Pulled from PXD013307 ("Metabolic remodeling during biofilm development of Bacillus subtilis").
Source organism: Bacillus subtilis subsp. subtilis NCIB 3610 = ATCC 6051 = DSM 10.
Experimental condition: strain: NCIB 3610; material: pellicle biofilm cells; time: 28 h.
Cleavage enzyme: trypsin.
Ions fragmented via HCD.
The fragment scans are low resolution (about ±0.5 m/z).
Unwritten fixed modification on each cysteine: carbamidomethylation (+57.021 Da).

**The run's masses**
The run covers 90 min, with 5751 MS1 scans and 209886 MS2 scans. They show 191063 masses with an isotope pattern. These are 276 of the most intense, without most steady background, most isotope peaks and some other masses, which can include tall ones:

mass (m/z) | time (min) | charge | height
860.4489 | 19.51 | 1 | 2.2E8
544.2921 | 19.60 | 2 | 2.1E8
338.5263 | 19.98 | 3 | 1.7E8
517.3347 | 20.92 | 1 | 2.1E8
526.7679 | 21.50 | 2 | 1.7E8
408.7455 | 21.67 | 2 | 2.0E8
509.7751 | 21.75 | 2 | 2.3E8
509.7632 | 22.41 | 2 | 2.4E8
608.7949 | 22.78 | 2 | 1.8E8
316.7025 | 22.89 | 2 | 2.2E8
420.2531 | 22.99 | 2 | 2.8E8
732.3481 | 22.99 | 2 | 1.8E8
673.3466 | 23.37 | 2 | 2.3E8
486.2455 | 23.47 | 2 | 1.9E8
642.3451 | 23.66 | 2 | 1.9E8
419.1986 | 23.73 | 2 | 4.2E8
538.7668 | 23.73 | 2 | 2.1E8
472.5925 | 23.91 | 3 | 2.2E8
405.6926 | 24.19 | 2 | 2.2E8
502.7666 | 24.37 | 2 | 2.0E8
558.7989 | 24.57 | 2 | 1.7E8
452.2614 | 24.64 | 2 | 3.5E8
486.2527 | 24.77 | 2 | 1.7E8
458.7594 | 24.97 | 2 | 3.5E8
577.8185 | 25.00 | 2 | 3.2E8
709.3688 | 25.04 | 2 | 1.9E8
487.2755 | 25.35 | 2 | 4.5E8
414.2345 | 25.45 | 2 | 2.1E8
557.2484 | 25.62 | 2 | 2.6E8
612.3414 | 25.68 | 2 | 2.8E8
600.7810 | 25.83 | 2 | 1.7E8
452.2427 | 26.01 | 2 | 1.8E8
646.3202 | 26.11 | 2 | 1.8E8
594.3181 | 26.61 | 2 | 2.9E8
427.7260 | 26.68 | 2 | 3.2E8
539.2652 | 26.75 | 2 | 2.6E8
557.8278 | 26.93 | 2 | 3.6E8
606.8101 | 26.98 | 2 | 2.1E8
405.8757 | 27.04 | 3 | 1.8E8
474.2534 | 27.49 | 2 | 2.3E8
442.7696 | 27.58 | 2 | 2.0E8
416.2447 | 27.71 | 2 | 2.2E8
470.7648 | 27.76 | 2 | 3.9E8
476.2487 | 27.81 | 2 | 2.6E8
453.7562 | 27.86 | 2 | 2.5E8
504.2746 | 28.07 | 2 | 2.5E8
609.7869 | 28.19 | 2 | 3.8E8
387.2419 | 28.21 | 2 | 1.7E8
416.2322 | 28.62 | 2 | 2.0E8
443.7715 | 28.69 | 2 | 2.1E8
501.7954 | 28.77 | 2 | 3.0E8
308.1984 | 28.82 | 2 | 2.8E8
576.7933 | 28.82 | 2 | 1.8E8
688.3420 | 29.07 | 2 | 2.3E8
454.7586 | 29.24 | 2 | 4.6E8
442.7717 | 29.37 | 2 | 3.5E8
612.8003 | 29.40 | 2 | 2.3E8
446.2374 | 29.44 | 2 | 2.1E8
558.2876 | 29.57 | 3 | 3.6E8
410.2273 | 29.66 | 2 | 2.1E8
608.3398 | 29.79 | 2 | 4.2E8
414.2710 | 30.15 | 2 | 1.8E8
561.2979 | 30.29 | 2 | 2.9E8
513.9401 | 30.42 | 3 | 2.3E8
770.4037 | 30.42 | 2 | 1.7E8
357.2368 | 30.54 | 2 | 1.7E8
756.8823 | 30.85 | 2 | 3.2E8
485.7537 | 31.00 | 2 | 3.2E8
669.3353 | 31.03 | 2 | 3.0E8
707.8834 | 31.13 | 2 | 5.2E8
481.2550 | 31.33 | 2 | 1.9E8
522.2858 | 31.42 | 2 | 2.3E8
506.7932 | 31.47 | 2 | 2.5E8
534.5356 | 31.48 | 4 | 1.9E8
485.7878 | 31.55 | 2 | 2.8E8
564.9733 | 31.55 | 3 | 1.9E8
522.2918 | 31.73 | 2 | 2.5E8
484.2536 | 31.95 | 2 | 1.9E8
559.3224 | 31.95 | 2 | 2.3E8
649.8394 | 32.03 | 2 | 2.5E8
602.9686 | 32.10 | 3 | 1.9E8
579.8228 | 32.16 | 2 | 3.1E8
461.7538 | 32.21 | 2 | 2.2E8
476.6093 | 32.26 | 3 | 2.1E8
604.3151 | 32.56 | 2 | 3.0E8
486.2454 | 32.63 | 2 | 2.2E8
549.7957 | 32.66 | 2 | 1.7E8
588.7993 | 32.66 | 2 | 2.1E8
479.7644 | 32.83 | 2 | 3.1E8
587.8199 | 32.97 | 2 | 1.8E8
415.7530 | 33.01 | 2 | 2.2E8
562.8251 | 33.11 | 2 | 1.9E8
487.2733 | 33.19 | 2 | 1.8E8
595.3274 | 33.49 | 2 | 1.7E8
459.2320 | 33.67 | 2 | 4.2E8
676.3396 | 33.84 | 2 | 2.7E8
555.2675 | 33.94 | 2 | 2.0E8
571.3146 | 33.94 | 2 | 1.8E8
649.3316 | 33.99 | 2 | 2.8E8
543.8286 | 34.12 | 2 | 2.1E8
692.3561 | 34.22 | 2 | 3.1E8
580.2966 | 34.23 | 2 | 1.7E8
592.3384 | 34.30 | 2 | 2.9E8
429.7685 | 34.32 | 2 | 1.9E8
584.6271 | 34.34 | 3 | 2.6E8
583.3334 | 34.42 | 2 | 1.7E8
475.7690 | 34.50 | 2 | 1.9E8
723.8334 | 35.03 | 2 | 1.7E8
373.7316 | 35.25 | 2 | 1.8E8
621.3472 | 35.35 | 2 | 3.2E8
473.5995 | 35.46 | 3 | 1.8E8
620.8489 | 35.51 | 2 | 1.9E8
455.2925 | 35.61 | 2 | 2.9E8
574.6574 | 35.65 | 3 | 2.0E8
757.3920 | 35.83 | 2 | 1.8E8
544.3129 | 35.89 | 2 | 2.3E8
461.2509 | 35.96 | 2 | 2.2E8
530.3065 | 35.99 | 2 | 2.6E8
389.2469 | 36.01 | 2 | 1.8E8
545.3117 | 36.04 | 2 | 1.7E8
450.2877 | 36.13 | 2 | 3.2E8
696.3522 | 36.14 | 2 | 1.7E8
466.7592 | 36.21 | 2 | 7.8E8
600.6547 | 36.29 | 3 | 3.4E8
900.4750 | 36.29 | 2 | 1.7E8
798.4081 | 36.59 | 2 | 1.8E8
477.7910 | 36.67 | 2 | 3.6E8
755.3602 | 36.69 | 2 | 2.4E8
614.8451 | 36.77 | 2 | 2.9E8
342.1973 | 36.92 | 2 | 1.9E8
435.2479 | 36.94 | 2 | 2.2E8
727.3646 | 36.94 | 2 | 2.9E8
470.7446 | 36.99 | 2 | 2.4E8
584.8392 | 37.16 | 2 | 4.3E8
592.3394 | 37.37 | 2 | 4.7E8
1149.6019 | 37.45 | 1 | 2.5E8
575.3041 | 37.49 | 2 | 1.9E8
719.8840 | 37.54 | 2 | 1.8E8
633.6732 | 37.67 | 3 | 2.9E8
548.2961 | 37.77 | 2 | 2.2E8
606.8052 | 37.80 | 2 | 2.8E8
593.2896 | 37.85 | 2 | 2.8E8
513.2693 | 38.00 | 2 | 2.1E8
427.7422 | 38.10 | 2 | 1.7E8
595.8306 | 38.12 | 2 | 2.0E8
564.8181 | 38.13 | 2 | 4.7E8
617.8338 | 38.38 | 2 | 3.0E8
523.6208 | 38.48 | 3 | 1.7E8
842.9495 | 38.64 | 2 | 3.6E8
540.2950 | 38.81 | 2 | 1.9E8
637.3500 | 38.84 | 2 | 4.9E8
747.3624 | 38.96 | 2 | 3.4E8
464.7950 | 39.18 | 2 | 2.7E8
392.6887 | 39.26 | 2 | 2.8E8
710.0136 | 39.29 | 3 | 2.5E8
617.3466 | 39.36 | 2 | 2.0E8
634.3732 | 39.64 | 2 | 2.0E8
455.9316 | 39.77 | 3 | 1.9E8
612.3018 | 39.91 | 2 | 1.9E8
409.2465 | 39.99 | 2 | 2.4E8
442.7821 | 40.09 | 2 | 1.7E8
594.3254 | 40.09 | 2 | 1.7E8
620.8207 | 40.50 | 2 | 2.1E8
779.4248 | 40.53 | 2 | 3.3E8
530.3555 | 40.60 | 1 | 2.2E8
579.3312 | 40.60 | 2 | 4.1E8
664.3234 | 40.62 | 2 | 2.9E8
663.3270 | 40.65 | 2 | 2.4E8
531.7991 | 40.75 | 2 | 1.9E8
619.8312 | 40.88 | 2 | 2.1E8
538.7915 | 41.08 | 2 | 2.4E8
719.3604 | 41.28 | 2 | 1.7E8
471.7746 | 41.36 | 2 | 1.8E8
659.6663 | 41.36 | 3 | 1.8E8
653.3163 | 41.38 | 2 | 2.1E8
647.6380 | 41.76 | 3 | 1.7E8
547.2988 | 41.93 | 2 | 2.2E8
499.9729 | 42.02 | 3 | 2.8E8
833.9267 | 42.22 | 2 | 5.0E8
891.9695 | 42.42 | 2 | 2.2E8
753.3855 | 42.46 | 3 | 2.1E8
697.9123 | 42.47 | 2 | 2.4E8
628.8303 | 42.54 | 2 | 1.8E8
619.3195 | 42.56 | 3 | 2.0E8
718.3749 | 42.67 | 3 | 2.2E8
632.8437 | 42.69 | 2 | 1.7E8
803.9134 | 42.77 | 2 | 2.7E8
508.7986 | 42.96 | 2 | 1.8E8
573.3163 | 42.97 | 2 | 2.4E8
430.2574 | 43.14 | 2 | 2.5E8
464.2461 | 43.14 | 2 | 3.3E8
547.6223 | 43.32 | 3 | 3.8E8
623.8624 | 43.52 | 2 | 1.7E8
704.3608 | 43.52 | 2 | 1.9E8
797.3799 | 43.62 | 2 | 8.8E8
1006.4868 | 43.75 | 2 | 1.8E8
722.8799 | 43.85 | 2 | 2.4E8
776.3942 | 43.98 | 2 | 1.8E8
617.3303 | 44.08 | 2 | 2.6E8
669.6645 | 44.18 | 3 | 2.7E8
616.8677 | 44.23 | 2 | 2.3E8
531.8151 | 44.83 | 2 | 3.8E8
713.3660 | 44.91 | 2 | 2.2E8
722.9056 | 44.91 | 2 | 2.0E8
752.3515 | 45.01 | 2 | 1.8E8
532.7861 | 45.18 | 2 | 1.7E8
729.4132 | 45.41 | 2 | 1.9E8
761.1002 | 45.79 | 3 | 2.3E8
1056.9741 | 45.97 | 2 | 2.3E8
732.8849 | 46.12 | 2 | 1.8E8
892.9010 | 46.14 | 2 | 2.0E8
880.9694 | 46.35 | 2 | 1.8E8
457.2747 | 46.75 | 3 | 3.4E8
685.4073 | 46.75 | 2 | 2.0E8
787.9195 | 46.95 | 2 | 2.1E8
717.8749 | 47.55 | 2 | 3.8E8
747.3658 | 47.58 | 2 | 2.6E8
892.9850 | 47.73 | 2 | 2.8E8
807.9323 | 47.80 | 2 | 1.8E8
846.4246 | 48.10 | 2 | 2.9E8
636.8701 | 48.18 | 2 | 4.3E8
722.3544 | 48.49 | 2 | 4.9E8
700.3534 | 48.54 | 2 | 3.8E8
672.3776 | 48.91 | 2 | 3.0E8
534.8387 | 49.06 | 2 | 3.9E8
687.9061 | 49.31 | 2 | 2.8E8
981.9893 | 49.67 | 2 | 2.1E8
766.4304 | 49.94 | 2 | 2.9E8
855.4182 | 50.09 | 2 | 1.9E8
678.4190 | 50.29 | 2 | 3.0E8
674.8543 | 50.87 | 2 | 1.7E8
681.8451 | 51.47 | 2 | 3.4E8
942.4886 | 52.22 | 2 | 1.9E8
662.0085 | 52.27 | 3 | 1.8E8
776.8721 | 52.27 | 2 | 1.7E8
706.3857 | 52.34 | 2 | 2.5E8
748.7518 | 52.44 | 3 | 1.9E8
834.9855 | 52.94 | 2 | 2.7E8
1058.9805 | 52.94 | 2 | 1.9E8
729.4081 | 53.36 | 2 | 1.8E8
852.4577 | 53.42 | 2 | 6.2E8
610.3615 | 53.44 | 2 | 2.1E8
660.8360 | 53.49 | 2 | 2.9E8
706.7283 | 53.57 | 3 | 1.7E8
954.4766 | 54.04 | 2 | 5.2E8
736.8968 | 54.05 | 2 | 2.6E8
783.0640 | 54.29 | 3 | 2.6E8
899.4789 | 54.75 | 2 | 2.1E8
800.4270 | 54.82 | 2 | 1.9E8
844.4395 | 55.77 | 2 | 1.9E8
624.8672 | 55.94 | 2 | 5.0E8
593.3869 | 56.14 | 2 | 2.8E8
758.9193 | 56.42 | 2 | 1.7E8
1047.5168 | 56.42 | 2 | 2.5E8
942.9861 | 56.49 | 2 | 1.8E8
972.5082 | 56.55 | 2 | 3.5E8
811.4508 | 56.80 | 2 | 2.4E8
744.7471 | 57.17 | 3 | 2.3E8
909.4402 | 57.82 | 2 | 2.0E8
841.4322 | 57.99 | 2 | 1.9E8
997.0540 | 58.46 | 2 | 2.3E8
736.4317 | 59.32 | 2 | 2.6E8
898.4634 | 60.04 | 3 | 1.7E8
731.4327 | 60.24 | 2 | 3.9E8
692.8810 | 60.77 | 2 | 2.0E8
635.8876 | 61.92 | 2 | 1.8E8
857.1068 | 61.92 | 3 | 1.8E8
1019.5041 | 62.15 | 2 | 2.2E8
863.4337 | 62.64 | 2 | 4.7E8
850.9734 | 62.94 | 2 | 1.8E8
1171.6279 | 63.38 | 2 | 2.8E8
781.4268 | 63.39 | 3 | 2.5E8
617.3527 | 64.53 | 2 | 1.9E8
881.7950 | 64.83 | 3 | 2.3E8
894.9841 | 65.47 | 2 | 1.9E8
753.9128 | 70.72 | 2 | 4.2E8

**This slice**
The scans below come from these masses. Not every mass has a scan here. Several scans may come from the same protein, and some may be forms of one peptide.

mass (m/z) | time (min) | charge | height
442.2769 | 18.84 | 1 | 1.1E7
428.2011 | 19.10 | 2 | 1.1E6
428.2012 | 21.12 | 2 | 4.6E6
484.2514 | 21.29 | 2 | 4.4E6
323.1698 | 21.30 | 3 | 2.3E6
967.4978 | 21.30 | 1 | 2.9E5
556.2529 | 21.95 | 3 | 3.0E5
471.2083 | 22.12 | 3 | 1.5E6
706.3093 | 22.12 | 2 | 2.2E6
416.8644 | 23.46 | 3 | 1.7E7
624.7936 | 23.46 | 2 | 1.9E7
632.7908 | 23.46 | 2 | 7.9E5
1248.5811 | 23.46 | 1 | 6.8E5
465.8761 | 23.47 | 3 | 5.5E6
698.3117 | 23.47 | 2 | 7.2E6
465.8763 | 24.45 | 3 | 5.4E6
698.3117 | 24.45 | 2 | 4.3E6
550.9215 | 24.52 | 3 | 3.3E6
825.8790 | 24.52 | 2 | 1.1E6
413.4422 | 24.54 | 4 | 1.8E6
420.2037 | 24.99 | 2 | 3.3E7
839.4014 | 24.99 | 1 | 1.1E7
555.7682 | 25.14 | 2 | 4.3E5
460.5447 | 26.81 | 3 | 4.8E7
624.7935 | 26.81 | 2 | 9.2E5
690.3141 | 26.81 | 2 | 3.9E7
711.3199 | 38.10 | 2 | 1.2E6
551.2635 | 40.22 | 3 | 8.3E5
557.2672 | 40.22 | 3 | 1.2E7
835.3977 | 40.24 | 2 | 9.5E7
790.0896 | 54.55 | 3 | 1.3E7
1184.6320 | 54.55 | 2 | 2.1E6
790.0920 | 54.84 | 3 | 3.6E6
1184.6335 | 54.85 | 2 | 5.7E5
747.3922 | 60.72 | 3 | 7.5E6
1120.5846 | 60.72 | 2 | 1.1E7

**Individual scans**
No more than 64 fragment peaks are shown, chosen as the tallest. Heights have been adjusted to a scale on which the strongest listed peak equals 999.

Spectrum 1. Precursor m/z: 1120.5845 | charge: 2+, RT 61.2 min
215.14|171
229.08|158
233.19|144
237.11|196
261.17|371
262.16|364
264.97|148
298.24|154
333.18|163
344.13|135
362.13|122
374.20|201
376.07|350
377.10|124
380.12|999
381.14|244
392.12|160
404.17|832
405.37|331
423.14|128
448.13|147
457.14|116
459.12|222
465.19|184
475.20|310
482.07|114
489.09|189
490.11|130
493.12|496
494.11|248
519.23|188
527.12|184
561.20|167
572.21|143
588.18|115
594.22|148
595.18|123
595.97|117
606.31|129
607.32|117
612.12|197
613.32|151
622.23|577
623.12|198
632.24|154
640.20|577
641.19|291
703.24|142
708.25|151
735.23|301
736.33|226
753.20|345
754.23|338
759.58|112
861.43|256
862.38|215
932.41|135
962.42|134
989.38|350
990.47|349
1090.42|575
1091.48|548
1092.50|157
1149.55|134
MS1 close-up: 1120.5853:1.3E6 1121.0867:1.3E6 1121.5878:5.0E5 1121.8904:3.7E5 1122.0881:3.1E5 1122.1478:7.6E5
Fragment ions:
380.12	b3
404.17	y4
622.23	b5-H2O
640.20	b5
1090.42	y12
493.12	b4
989.38	y11
753.20	b6
475.20	b4-H2O
735.23	b6-H2O
641.19	b5 isotope
861.43	y9
381.14	b3 isotope
623.12	b5-H2O isotope
612.12	a5
237.11	a2
519.23	y5
465.19	a4
333.18	y3
632.24	y6
264.97	b2
703.24	y7
932.41	y10
962.42	b9-H2O
362.13	b3-H2O
Proposed peptide: TYDLFIIGGGITGAGTALDAASR
Match probability: 99%
Source protein: Aerobic glycerol-3-phosphate dehydrogenase (glpD, P18158)

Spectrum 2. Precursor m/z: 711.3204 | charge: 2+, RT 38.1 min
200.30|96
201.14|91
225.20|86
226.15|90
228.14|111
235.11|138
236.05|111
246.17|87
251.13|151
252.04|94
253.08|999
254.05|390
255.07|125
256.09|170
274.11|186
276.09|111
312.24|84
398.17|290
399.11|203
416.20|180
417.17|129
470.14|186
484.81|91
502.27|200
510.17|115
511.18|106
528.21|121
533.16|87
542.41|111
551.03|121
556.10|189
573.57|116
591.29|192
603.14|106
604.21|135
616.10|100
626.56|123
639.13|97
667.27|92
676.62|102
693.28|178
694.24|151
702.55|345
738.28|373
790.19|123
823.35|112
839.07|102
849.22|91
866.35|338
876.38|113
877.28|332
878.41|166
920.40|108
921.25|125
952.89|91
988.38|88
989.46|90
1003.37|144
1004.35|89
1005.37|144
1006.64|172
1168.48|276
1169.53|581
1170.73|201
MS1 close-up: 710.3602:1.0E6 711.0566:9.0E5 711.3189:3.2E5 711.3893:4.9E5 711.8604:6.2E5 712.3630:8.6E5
Fragment ions:
738.28	y6
702.55	p-H2O++
866.35	y7
502.27	y8++
591.29	y5
556.10	b4
1003.37	y8
1005.37	b8
417.17	y3
528.21	a4
1004.35	y8 isotope
988.38	b8-NH3
Proposed peptide: (+42.01)-MMNHQFSSLER
Match probability: 99%
Source protein: Aerobic glycerol-3-phosphate dehydrogenase (glpD, P18158)

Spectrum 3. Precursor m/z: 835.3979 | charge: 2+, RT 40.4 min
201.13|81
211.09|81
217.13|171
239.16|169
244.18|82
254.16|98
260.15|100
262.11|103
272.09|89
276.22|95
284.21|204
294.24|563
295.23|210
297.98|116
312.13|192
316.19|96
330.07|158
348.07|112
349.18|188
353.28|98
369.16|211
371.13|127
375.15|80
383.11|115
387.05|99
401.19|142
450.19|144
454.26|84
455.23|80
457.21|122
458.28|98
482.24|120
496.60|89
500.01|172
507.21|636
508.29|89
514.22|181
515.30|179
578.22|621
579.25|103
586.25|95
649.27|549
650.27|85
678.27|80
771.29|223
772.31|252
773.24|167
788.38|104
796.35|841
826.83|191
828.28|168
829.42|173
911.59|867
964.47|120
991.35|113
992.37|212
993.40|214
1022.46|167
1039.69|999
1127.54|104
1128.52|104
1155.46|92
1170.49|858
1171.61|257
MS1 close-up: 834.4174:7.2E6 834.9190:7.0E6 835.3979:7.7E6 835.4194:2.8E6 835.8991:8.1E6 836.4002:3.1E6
Fragment ions:
1039.69	y10
911.59	y9
1170.49	y11
796.35	y8
507.21	y5
578.22	y6
649.27	y7
1171.61	y11 isotope
993.40	a9
284.21	b3
349.18	y3
1022.46	y10-NH3
450.19	y4
371.13	b4
482.24	b5-H2O
262.11	y2
579.25	y6 isotope
353.28	b4-H2O
508.29	y5 isotope
Proposed peptide: VALSEMQDFAAGTSSR
Match probability: 99%
Source protein: Aerobic glycerol-3-phosphate dehydrogenase (glpD, P18158)

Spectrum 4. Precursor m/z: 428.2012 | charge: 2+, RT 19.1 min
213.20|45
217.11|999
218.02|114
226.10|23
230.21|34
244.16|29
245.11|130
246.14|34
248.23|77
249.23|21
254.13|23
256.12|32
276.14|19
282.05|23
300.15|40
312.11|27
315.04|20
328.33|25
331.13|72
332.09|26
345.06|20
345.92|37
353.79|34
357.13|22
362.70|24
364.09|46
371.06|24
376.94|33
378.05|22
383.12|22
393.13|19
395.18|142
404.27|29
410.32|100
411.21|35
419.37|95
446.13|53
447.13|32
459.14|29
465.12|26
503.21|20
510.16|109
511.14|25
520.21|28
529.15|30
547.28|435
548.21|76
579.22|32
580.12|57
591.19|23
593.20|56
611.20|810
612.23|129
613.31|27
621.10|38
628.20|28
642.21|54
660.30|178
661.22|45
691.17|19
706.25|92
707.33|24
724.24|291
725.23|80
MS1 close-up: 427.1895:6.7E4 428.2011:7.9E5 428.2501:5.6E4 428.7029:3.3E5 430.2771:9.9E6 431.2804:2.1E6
Fragment ions:
217.11	a2
611.20	y5
724.24	y6
395.18	y3
245.11	b2
612.23	y5 isotope
510.16	y4
419.37	p-H2O++
706.25	y6-H2O
725.23	y6 isotope
248.23	y2
593.20	y5-H2O
511.14	y4 isotope
691.17	b6-H2O
Proposed peptide: MLTDM(+15.99)TK
Match probability: 99%
Source protein: Aerobic glycerol-3-phosphate dehydrogenase (glpD, P18158)

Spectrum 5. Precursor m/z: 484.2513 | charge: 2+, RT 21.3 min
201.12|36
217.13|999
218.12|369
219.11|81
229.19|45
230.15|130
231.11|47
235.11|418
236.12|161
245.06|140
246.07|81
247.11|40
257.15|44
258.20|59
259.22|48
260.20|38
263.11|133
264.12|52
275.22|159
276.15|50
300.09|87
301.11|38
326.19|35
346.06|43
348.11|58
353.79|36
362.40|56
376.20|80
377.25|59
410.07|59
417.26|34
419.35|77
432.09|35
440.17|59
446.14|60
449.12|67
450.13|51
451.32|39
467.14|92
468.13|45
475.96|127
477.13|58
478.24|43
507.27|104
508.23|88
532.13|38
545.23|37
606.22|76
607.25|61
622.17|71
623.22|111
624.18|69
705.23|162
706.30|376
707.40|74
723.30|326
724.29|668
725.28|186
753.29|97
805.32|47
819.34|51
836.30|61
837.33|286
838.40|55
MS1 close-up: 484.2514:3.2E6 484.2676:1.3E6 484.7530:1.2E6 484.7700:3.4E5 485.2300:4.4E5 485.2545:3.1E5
Relative to scan 4, this peptide measures about 112.10 Da heavier. The peaks in common include scan 4's b2. Shifted by that mass: that scan's y3 to 507.27 (y4 here), y5 to 723.30 (y6 here).
Fragment ions:
217.13	a2
706.30	y6-NH3
723.30	y6
705.23	y6-H2O
275.22	y2
245.06	b2
507.27	y4
376.20	y3
707.40	y6-NH3 isotope
258.20	y2-NH3
819.34	y7-NH3
257.15	y2-H2O
346.06	b3
Proposed peptide: MLTDMTKK
Match probability: 99%
Source protein: Aerobic glycerol-3-phosphate dehydrogenase (glpD, P18158)

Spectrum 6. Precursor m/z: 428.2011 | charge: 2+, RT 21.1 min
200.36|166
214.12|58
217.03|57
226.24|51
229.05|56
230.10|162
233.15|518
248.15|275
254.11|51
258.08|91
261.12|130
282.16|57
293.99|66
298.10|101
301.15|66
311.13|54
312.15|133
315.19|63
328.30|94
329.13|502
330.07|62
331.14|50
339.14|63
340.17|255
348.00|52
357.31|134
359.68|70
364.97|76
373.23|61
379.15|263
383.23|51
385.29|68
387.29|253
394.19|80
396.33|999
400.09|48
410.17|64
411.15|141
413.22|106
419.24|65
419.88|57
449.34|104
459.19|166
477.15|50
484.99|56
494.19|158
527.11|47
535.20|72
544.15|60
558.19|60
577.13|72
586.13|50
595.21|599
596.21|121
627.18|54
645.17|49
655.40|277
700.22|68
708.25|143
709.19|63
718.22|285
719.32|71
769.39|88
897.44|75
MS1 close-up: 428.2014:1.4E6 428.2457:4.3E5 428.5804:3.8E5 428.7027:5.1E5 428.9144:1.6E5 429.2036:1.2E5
Fragment ions:
595.21	y5
233.15	a2
248.15	y2
379.15	y3
459.19	b4-H2O
230.10	y2-H2O
494.19	y4
708.25	y6
261.12	b2
596.21	y5 isotope
298.10	y5++
577.13	y5-H2O
419.24	p-H2O++
Proposed peptide: M(+15.99)LTDMTK
Match probability: 99%
Source protein: Aerobic glycerol-3-phosphate dehydrogenase (glpD, P18158)

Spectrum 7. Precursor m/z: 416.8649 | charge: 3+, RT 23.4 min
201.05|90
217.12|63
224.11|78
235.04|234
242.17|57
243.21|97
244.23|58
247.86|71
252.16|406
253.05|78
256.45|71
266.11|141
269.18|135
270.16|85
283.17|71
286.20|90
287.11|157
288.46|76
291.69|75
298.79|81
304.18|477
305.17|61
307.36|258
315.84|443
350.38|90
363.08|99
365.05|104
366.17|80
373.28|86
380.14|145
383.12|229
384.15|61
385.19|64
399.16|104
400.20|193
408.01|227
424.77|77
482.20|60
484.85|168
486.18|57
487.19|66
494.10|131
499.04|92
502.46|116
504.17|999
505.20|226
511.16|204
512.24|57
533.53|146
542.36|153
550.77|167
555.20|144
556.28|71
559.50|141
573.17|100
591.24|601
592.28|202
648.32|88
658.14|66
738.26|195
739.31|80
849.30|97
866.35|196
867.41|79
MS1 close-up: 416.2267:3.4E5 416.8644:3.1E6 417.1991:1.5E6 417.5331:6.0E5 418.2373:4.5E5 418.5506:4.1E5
Against scan 2, the neutral mass is about 173.05 Da lighter. Recurring here: scan 2's y5, y6, y7 and y8++. Moved by the same mass: scan 2's b4 to 383.12 (b3 here).
Fragment ions:
504.17	y4
591.24	y5
304.18	y2
383.12	b3
505.20	y4 isotope
511.16	b4
592.28	y5 isotope
866.35	y7
738.26	y6
400.20	y3-NH3
287.11	y2-NH3 or y5-H2O++
559.50	y9++
494.10	b4-NH3
502.46	y8++
399.16	y3-H2O
365.05	b3-H2O
373.28	b6++ or y9+++
739.31	y6 isotope
867.41	y7 isotope
424.77	y7-H2O++
487.19	y4-NH3
658.14	b5
384.15	b3 isotope
512.24	b4 isotope
486.18	y4-H2O
Proposed peptide: MNHQFSSLER
Match probability: 99%
Source protein: Aerobic glycerol-3-phosphate dehydrogenase (glpD, P18158)

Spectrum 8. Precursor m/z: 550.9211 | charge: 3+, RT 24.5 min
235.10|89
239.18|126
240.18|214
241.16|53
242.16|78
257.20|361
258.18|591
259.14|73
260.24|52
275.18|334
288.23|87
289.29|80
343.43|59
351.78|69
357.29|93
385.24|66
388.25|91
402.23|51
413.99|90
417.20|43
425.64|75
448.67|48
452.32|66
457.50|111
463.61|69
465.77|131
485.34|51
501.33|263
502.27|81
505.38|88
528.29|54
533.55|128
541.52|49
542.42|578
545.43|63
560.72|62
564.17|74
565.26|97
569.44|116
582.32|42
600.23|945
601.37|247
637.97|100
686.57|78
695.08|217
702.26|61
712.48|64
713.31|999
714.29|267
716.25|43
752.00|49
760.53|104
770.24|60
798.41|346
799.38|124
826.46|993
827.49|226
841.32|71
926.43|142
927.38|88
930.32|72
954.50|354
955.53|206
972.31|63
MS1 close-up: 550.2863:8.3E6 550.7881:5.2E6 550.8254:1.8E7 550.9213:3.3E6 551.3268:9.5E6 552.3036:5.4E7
Fragment ions:
695.08	y11++
569.44	y9++
760.53	y12++
637.97	y10++
388.25	y6++
235.10	a2
505.38	y8++
288.23	y4++ or y7+++
Proposed peptide: MMNHQFSSLERDR
Match probability: 90%
Source protein: Aerobic glycerol-3-phosphate dehydrogenase (glpD, P18158)

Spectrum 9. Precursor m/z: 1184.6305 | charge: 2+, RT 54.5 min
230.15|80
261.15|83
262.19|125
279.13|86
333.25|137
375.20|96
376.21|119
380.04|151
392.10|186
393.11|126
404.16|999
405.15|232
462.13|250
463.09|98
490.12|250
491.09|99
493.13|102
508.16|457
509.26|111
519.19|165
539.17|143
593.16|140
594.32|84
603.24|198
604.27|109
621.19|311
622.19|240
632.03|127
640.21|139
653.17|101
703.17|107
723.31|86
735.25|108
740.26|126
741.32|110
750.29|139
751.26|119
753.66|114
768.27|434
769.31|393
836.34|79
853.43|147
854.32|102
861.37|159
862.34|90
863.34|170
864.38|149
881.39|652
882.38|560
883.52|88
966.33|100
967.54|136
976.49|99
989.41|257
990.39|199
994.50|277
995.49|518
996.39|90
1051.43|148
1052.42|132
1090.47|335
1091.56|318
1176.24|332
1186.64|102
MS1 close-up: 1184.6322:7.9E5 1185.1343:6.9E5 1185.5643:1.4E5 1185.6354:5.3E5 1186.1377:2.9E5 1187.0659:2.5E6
Relative to scan 1, the neutral mass is about 128.09 Da heavier. The peaks in common include scan 1's y3, y4, y5, y7, y9, y11 and y12. Moved by the same mass: that scan's b2 to 393.11 (b3 here), b3 to 508.16 (b4 here), b4 to 621.19 (b5 here), b5 to 768.27 (b6 here), b6 to 881.39 (b7 here).
Fragment ions:
404.16	y4
881.39	b7
508.16	b4
768.27	b6
1090.47	y12
621.19	b5
994.50	b8
989.41	y11
490.12	b4-H2O
405.15	y4 isotope
990.39	y11 isotope
603.24	b5-H2O
863.34	b7-H2O
519.19	y5
861.37	y9
1051.43	b9
853.43	a7
593.16	a5 or y13-H2O++
750.29	b6-H2O
333.25	y3
740.26	a6
393.11	b3
262.19	y2
376.21	b3-NH3
509.26	b4 isotope
703.17	y7
976.49	b8-H2O
375.20	b3-H2O
862.34	y9 isotope
230.15	b2
Proposed peptide: KTYDLFIIGGGITGAGTALDAASR
Match probability: 99%
Source protein: Aerobic glycerol-3-phosphate dehydrogenase (glpD, P18158)

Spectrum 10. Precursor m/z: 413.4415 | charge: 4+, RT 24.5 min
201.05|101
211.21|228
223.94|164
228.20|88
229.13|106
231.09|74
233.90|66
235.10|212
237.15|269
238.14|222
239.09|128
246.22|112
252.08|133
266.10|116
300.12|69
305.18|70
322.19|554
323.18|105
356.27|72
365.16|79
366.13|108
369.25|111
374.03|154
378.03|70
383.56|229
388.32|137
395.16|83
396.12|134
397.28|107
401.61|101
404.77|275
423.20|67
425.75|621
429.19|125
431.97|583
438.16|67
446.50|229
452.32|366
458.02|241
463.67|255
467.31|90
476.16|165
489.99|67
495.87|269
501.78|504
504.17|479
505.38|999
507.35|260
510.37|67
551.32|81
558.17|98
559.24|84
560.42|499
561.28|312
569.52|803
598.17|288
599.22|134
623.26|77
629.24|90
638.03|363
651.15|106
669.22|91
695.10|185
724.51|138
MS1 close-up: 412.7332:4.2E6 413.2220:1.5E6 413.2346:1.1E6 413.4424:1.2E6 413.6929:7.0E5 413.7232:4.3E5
Same neutral mass as scan 8, in a different charge state and at about the same time. The peaks in common include scan 8's y6++, y8++, y9++, y10++ and y11++.
Fragment ions:
505.38	y8++
569.52	y9++
425.75	y10+++
431.97	y7++
638.03	y10++
235.10	a2
695.10	y11++
388.32	y6++
395.16	b6++
Proposed peptide: MMNHQFSSLERDR
Match probability: 98%
Source protein: Aerobic glycerol-3-phosphate dehydrogenase (glpD, P18158)

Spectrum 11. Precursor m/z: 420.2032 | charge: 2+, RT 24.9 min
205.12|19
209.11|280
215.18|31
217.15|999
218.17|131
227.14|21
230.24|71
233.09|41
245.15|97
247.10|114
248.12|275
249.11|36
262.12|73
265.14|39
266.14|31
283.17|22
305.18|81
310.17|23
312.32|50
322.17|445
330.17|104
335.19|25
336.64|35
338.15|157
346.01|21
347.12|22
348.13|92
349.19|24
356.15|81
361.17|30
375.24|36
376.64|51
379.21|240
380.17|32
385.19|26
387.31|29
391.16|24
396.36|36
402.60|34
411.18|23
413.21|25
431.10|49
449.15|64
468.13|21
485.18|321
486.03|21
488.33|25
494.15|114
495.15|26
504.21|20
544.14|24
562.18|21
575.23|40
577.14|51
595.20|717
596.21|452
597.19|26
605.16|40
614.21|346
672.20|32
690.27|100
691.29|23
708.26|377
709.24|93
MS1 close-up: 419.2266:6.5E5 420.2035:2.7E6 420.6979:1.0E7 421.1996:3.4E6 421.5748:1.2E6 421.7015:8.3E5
Relative to scan 6, the neutral mass is about 16.00 Da lighter. Recurring here: that scan's y2, y3, y4, y5 and y6. Shifted by that mass: that scan's b2 to 245.15.
Fragment ions:
217.15	a2
595.20	y5
708.26	y6
248.12	y2
379.21	y3
494.15	y4
690.27	y6-H2O
245.15	b2
709.24	y6 isotope
380.17	y3 isotope
361.17	y3-H2O
495.15	y4 isotope
227.14	b2-H2O
Proposed peptide: MLTDMTK
Match probability: 98%
Source protein: Aerobic glycerol-3-phosphate dehydrogenase (glpD, P18158)

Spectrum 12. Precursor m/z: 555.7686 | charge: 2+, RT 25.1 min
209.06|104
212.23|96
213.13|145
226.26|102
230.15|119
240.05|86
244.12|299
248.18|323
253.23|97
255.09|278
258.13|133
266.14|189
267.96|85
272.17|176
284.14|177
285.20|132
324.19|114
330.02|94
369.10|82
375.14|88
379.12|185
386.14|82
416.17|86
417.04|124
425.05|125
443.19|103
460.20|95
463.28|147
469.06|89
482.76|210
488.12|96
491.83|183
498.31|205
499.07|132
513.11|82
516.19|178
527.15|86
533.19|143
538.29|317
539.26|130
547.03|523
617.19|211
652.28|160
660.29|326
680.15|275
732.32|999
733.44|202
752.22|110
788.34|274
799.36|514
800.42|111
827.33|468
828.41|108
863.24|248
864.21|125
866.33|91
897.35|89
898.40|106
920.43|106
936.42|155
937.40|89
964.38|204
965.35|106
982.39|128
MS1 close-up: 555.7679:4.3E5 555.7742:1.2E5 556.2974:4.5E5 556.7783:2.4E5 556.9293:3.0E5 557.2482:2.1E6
Relative to scan 11, the neutral mass is about 271.13 Da heavier. The peaks in common include that scan's y2 and y3. Moved by the same mass: that scan's b2 to 516.19 (b4 here).
Fragment ions:
732.32	b6
547.03	p-H2O++
248.18	y2
244.12	a2
255.09	b2-NH3
863.24	b7
617.19	b5
498.31	y8++ or b4-H2O
964.38	b8
733.44	b6 isotope
379.12	y3
516.19	b4
272.17	b2
864.21	b7 isotope
965.35	b8 isotope
375.14	a3
386.14	b3-NH3
Proposed peptide: DRMLTDMTK
Match probability: 99%
Source protein: Aerobic glycerol-3-phosphate dehydrogenase (glpD, P18158)

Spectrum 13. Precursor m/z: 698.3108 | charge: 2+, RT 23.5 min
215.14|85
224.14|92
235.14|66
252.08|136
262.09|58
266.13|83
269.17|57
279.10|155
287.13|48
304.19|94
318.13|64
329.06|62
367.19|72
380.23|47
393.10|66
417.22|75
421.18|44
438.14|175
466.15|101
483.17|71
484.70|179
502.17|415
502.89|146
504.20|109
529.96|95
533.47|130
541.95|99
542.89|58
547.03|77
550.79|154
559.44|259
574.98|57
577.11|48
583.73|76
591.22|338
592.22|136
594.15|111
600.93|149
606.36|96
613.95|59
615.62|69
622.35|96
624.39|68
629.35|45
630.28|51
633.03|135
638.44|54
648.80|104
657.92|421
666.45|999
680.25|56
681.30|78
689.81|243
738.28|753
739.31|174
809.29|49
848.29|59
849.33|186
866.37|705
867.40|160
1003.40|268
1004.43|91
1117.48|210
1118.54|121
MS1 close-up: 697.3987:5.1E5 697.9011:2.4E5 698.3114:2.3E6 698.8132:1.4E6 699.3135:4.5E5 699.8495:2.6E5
Relative to scan 2, this peptide measures about 26.02 Da lighter. Shared peaks include that scan's y3, y5, y6, y7, y8 and y8++. Moved by the same mass: scan 2's b4 to 529.96.
Fragment ions:
738.28	y6
866.37	y7
502.17	y8++
591.22	y5
1003.40	y8
559.44	y9++
1117.48	y9
849.33	y7-NH3
739.31	y6 isotope
867.40	y7 isotope
279.10	b2
592.22	y5 isotope
1118.54	y9 isotope
504.20	y4
529.96	b4
304.19	y2
1004.43	y8 isotope
417.22	y3
393.10	b3
848.29	y7-H2O
Proposed peptide: MM(+15.99)NHQFSSLER
Match probability: 70%
Close rivals: M(+15.99)MNHQFSSLER - 30%
Source protein: Aerobic glycerol-3-phosphate dehydrogenase (glpD, P18158)

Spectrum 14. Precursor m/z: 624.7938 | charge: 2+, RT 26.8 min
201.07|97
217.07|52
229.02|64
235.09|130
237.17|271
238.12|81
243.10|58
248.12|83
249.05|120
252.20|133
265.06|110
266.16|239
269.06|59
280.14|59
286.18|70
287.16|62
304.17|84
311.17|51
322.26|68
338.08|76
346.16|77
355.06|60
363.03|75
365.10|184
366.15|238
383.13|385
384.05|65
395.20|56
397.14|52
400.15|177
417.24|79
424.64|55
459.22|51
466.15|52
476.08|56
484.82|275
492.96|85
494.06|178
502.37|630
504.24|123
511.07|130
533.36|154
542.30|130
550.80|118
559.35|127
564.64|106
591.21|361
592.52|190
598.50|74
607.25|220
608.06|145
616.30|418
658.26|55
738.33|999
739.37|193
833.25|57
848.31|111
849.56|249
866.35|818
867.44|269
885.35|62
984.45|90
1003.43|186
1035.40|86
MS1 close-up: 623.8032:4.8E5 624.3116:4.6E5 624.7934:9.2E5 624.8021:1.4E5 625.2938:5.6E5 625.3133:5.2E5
Same neutral mass as scan 7, in a different charge state, but 3 min later. Recurring here: that scan's b5, y2, y4, y5, y6, y7, y8++ and y9++.
Fragment ions:
738.33	y6
866.35	y7
502.37	y8++
383.13	b3
591.21	y5
867.44	y7 isotope
366.15	b3-NH3
739.37	y6 isotope
1003.43	y8
365.10	b3-H2O
494.06	b4-NH3
400.15	y3-NH3
511.07	b4
559.35	y9++
504.24	y4
304.17	y2
417.24	y3
286.18	y2-H2O
384.05	b3 isotope
229.02	b2-NH3
355.06	a3
424.64	y7-H2O++
658.26	b5
Proposed peptide: MNHQFSSLER
Match probability: 99%
Source protein: Aerobic glycerol-3-phosphate dehydrogenase (glpD, P18158)

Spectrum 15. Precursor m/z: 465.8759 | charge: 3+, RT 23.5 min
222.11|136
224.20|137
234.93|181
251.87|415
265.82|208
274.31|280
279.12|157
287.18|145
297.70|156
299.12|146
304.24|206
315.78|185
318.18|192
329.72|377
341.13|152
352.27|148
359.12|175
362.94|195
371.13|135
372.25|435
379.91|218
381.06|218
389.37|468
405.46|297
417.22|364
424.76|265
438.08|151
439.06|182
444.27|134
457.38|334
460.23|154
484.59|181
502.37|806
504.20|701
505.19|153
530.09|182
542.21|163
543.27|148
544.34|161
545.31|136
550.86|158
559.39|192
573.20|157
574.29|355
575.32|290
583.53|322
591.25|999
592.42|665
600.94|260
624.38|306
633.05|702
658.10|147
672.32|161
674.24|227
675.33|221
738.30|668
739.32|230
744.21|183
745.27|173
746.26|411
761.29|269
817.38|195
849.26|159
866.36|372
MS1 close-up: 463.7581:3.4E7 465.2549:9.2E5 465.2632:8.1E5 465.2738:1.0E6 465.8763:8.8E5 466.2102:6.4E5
Compared with scan 2, this peptide measures about 26.02 Da lighter. Recurring here: that scan's y3, y5, y6, y7 and y8++. Moved by the same mass: that scan's b4 to 530.09.
Fragment ions:
591.25	y5
502.37	y8++
633.05	y10++
504.20	y4
738.30	y6
329.72	b5++
866.36	y7
417.22	y3
739.32	y6 isotope
304.24	y2
559.39	y9++
530.09	b4
505.19	y4 isotope
658.10	b5
Proposed peptide: MM(+15.99)NHQFSSLER
Match probability: 50%
Close rivals: M(+15.99)MNHQFSSLER - 45%
Source protein: Aerobic glycerol-3-phosphate dehydrogenase (glpD, P18158)

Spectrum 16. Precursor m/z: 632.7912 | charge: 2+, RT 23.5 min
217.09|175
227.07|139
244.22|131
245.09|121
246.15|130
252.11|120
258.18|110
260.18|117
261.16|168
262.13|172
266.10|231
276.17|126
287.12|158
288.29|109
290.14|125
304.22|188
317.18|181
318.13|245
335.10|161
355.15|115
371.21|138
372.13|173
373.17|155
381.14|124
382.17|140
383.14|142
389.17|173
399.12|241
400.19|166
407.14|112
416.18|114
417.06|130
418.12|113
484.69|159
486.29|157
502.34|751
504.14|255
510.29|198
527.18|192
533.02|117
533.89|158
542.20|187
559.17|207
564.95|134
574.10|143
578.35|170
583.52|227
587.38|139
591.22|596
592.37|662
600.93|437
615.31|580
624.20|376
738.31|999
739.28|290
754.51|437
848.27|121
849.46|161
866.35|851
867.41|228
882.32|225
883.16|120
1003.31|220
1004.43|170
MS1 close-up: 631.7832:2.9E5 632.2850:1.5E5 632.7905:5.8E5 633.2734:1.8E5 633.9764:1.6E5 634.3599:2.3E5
Relative to scan 14, this peptide measures about 15.99 Da heavier. Shared peaks include that scan's y3, y4, y5, y6, y7, y8, y8++ and y9++. Shifted by that mass: that scan's b3 to 399.12, b4 to 527.18.
Fragment ions:
738.31	y6
866.35	y7
502.34	y8++
591.22	y5
624.20	p-H2O++
739.28	y6 isotope
504.14	y4
399.12	b3
867.41	y7 isotope
1003.31	y8
559.17	y9++
527.18	b4
304.22	y2
262.13	b2
1004.43	y8 isotope
417.06	y3
381.14	b3-H2O or b6++
848.27	b7
Proposed peptide: M(+15.99)NHQFSSLER
Match probability: 99%
Source protein: Aerobic glycerol-3-phosphate dehydrogenase (glpD, P18158)

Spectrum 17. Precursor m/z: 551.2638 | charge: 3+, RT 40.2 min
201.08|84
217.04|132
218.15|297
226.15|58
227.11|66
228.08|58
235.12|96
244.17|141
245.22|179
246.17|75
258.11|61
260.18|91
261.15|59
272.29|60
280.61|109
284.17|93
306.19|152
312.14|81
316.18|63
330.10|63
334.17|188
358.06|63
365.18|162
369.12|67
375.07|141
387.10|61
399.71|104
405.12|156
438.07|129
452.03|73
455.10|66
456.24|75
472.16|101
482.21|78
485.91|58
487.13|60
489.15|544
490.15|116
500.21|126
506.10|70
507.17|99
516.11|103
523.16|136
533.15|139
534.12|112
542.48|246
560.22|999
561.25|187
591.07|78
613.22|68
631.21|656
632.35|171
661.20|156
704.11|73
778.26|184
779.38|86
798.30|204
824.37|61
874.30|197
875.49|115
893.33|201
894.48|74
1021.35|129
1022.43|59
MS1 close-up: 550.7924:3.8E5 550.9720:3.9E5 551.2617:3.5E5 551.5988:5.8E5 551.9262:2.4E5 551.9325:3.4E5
Compared with scan 3, the neutral mass is about 18.01 Da lighter. Recurring here: that scan's b3. Moved by the same mass: that scan's y2 to 244.17, y5 to 489.15, y6 to 560.22, y8 to 778.26, y9 to 893.33.
Fragment ions:
560.22	y6
631.21	y7 or b6
489.15	y5
893.33	y9
874.30	b8
561.25	y6 isotope
778.26	y8
245.22	y5++
661.20	b13++
244.17	y2
438.07	b8++ or y9-H2O++
1021.35	y10 or b9
500.21	b5
490.15	y5 isotope
875.49	b8 isotope
280.61	y6++
472.16	y5-NH3 or a5
284.17	b3
779.38	y8 isotope
482.21	b5-H2O
894.48	y9 isotope
227.11	y2-NH3
Proposed peptide: VALSEMQDFAAGTSS(-18.01)R
Match probability: 75%
Close rivals: VALSEMQDFAAGTS(-18.01)SR - 10%
Source protein: Aerobic glycerol-3-phosphate dehydrogenase (glpD, P18158)

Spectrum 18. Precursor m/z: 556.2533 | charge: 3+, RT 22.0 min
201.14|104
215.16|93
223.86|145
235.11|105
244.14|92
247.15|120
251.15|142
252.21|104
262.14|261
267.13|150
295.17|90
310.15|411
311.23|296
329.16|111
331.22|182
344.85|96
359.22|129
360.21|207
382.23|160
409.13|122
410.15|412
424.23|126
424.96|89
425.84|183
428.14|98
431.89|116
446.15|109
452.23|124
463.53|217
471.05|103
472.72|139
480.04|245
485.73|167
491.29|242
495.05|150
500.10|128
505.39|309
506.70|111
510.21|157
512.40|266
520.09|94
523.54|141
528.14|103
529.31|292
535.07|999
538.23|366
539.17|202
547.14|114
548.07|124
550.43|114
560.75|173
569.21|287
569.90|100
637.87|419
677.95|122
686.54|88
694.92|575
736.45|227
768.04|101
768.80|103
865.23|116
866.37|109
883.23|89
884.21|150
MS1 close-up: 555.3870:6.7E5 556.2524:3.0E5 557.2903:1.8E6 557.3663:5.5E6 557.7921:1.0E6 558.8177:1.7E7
Against scan 8, this peptide measures about 16.00 Da heavier. Recurring here: scan 8's y8++, y9++, y10++ and y11++.
Fragment ions:
694.92	y11++
637.87	y10++
538.23	b9-H2O++ or b9-NH3++
505.39	y8++
569.21	y9++
251.15	a2
431.89	y7++
550.43	p-H2O+++
446.15	y3
Proposed peptide: MM(+15.99)NHQFSSLERDR
Match probability: 80%
Close rivals: M(+15.99)MNHQFSSLERDR - 15%
Source protein: Aerobic glycerol-3-phosphate dehydrogenase (glpD, P18158)

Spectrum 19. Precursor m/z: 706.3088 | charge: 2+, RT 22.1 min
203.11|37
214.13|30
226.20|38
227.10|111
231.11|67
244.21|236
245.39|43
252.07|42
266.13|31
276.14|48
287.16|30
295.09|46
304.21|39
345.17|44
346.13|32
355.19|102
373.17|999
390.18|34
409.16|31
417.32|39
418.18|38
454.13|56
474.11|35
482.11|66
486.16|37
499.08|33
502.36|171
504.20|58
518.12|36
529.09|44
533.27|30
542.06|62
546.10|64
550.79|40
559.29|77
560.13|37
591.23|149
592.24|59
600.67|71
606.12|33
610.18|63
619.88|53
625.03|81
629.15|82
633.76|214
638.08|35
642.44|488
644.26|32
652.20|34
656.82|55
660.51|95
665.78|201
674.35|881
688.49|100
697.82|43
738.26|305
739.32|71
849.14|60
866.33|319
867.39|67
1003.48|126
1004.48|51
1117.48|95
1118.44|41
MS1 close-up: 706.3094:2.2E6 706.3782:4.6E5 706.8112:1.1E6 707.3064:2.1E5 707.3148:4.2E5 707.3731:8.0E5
Against scan 16, this peptide measures about 147.04 Da heavier. Recurring here: that scan's y3, y4, y5, y6, y7, y8, y8++ and y9++. Moved by the same mass: scan 16's b2 to 409.16 (b3 here), b3 to 546.10 (b4 here), b4 to 674.35 (b5 here).
Fragment ions:
674.35	b5
866.33	y7
738.26	y6
502.36	y8++
591.23	y5
1003.48	y8
1117.48	y9
559.29	y9++
739.32	y6 isotope
867.39	y7 isotope
546.10	b4
592.24	y5 isotope
504.20	y4
1004.48	y8 isotope
295.09	b2
529.09	b4-NH3
1118.44	y9 isotope
304.21	y2
417.32	y3
486.16	y4-H2O
518.12	a4
409.16	b3
Proposed peptide: M(+15.99)M(+15.99)NHQFSSLER
Match probability: 99%
Source protein: Aerobic glycerol-3-phosphate dehydrogenase (glpD, P18158)

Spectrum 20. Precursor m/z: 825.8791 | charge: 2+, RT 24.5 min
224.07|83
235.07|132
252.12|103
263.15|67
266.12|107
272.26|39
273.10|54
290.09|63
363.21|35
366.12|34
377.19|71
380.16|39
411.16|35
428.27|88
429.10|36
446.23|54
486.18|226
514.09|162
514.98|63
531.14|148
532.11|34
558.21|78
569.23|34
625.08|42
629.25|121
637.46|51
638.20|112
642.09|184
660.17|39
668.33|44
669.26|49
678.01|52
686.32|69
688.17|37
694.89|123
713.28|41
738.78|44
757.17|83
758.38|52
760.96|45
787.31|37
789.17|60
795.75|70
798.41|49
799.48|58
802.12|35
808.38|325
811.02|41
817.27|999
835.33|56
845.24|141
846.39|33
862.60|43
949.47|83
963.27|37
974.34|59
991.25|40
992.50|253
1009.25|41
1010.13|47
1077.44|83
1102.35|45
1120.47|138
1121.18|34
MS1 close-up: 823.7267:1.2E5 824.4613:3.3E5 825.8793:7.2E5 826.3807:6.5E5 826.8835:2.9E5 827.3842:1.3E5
Fragment ions:
817.27	p-H2O++
992.50	y8-NH3
486.18	a4
642.09	b5
514.09	b4
1120.47	y9-NH3
235.07	a2
694.89	y11++
638.20	y10++
428.27	y3-H2O
558.21	y4-NH3
377.19	b3
263.15	b2
514.98	b4 isotope
290.09	y2
789.17	b6
446.23	y3
273.10	y2-NH3
625.08	b5-NH3
963.27	b8
688.17	y5
Proposed peptide: MMNHQFSSLERDR
Match probability: 99%
Source protein: Aerobic glycerol-3-phosphate dehydrogenase (glpD, P18158)

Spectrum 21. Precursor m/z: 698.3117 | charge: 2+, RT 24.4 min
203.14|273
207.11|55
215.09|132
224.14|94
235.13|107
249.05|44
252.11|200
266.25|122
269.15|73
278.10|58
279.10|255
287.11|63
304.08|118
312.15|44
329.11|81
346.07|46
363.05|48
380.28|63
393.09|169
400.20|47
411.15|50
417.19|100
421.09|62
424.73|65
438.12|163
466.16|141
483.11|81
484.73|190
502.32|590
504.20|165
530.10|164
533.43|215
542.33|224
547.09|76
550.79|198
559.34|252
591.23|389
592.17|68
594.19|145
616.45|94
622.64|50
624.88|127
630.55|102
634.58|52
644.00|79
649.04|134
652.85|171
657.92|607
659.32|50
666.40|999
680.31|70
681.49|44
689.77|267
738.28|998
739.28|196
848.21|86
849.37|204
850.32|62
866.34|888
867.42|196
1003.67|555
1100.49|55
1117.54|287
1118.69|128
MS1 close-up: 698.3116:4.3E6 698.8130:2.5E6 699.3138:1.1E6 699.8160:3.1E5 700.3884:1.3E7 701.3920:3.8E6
Compared with scan 19, this peptide measures about 15.99 Da lighter. The peaks in common include scan 19's y4, y5, y6, y7, y8, y8++, y9 and y9++. Moved by the same mass: that scan's b2 to 279.10, b3 to 393.09, b4 to 530.10.
Fragment ions:
738.28	y6
866.34	y7
502.32	y8++
1003.67	y8
591.23	y5
1117.54	y9
279.10	b2
559.34	y9++
849.37	y7-NH3
739.28	y6 isotope
867.42	y7 isotope
393.09	b3
504.20	y4
530.10	b4
1118.69	y9 isotope
624.88	y10++
304.08	y2
417.19	y3
592.17	y5 isotope
424.73	y7-H2O++
850.32	y7-NH3 isotope
1100.49	y9-NH3
400.20	y3-NH3
Proposed peptide: M(+15.99)MNHQFSSLER
Match probability: 95%
Source protein: Aerobic glycerol-3-phosphate dehydrogenase (glpD, P18158)

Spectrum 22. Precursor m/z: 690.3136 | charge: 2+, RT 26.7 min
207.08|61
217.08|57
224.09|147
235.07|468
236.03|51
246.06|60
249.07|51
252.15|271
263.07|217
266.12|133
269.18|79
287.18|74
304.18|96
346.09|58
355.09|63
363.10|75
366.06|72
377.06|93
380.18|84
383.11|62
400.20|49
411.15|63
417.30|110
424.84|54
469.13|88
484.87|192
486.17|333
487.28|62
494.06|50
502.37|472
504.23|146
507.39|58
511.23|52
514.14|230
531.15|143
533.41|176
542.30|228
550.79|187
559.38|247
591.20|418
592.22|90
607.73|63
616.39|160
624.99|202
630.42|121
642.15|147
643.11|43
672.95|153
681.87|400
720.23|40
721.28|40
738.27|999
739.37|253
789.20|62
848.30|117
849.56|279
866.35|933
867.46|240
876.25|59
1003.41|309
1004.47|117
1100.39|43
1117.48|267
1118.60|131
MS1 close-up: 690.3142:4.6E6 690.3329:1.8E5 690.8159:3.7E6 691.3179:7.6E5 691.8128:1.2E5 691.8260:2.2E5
Relative to scan 21, the neutral mass is about 16.00 Da lighter. Recurring here: scan 21's y5, y6, y7, y8, y8++, y9, y9++ and y10++. Shifted by that mass: scan 21's b2 to 263.07, b3 to 377.06, b4 to 514.14.
Fragment ions:
738.27	y6
866.35	y7
502.37	y8++
235.07	a2
591.20	y5
486.17	a4 or y4-H2O
1003.41	y8
1117.48	y9
739.37	y6 isotope
559.38	y9++
867.46	y7 isotope
514.14	b4
263.07	b2
624.99	y10++
642.15	b5
504.23	y4
1118.60	y9 isotope
848.30	a7 or y7-H2O
1004.47	y8 isotope
417.30	y3
304.18	y2
377.06	b3
592.22	y5 isotope
789.20	b6
876.25	b7
400.20	y3-NH3
643.11	b5 isotope
1100.39	y9-NH3
720.23	y6-H2O
Proposed peptide: MMNHQFSSLER
Match probability: 99%
Source protein: Aerobic glycerol-3-phosphate dehydrogenase (glpD, P18158)

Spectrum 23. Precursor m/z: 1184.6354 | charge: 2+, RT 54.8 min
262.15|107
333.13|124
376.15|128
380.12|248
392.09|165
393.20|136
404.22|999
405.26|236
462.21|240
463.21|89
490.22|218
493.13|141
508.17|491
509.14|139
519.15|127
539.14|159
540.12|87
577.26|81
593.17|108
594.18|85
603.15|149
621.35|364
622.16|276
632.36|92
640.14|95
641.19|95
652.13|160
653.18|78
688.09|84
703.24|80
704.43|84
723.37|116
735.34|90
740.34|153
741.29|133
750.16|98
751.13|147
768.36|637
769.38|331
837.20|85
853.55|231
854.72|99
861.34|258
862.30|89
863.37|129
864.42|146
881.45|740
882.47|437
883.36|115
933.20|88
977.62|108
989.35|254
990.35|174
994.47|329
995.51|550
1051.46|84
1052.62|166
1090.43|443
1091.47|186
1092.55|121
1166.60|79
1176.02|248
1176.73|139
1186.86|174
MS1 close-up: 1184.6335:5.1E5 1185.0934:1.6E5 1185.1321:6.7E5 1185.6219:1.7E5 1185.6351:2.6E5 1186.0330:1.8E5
Same precursor as scan 9 and at about the same time. The peaks in common include that scan's y2, y3, y4, y5, y7, y9, y11 and y12.
Fragment ions:
404.22	y4
881.45	b7
768.36	b6
508.17	b4
1090.43	y12
882.47	b7 isotope
621.35	b5
769.38	b6 isotope
994.47	b8
861.34	y9
989.35	y11
405.26	y4 isotope
490.22	b4-H2O
990.35	y11 isotope
740.34	a6
864.42	b7-NH3
509.14	b4 isotope
393.20	b3
863.37	b7-H2O
376.15	b3-NH3
519.15	y5
333.13	y3
593.17	a5 or y13-H2O++
262.15	y2
632.36	y6
862.30	y9 isotope
1051.46	b9
703.24	y7
Proposed peptide: KTYDLFIIGGGITGAGTALDAASR
Match probability: 99%
Source protein: Aerobic glycerol-3-phosphate dehydrogenase (glpD, P18158)

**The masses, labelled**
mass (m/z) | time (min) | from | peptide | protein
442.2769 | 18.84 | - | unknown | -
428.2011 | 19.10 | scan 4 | MLTDM(+15.99)TK | glpD
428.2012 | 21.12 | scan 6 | M(+15.99)LTDMTK | glpD
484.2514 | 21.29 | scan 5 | MLTDMTKK | glpD
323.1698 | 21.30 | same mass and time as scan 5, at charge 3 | MLTDMTKK | glpD
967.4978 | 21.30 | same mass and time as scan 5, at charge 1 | MLTDMTKK | glpD
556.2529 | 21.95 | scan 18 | MM(+15.99)NHQFSSLERDR (site uncertain) | glpD
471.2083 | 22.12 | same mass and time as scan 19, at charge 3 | M(+15.99)M(+15.99)NHQFSSLER | glpD
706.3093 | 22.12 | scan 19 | M(+15.99)M(+15.99)NHQFSSLER | glpD
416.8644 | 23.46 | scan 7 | MNHQFSSLER | glpD
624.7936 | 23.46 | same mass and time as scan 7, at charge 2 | MNHQFSSLER | glpD
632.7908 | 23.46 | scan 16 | M(+15.99)NHQFSSLER | glpD
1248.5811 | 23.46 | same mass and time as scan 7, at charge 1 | MNHQFSSLER | glpD
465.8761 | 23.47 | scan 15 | MM(+15.99)NHQFSSLER (site uncertain) | glpD
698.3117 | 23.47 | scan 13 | MM(+15.99)NHQFSSLER (site uncertain) | glpD
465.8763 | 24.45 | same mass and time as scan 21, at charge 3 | M(+15.99)MNHQFSSLER | glpD
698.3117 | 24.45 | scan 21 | M(+15.99)MNHQFSSLER | glpD
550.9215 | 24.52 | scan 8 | MMNHQFSSLERDR | glpD
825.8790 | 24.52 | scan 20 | MMNHQFSSLERDR | glpD
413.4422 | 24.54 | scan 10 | MMNHQFSSLERDR | glpD
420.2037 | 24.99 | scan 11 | MLTDMTK | glpD
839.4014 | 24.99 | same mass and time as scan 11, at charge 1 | MLTDMTK | glpD
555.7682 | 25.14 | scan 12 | DRMLTDMTK | glpD
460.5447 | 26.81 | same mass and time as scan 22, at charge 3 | MMNHQFSSLER | glpD
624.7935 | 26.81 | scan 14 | MNHQFSSLER | glpD
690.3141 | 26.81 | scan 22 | MMNHQFSSLER | glpD
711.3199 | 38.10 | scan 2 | (+42.01)-MMNHQFSSLER | glpD
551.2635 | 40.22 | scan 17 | VALSEMQDFAAGTSS(-18.01)R (site uncertain) | glpD
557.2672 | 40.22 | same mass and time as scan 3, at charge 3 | VALSEMQDFAAGTSSR | glpD
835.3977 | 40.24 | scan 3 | VALSEMQDFAAGTSSR | glpD
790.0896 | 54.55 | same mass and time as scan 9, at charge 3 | KTYDLFIIGGGITGAGTALDAASR | glpD
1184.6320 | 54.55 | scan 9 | KTYDLFIIGGGITGAGTALDAASR | glpD
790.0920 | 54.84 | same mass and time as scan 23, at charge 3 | KTYDLFIIGGGITGAGTALDAASR | glpD
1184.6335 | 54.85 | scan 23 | KTYDLFIIGGGITGAGTALDAASR | glpD
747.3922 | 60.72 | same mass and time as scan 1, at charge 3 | TYDLFIIGGGITGAGTALDAASR | glpD
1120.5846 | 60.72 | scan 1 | TYDLFIIGGGITGAGTALDAASR | glpD

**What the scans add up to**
- Scans 1, 2, 3, 4, 5, 6, 7, 8, 9, 10, 11, 12, 13, 14, 15, 16, 17, 18, 19, 20, 21, 22 and 23: 9 peptides of Aerobic glycerol-3-phosphate dehydrogenase (glpD, P18158). These scans cover residues 1-44 and 48-63 of its 555 residues.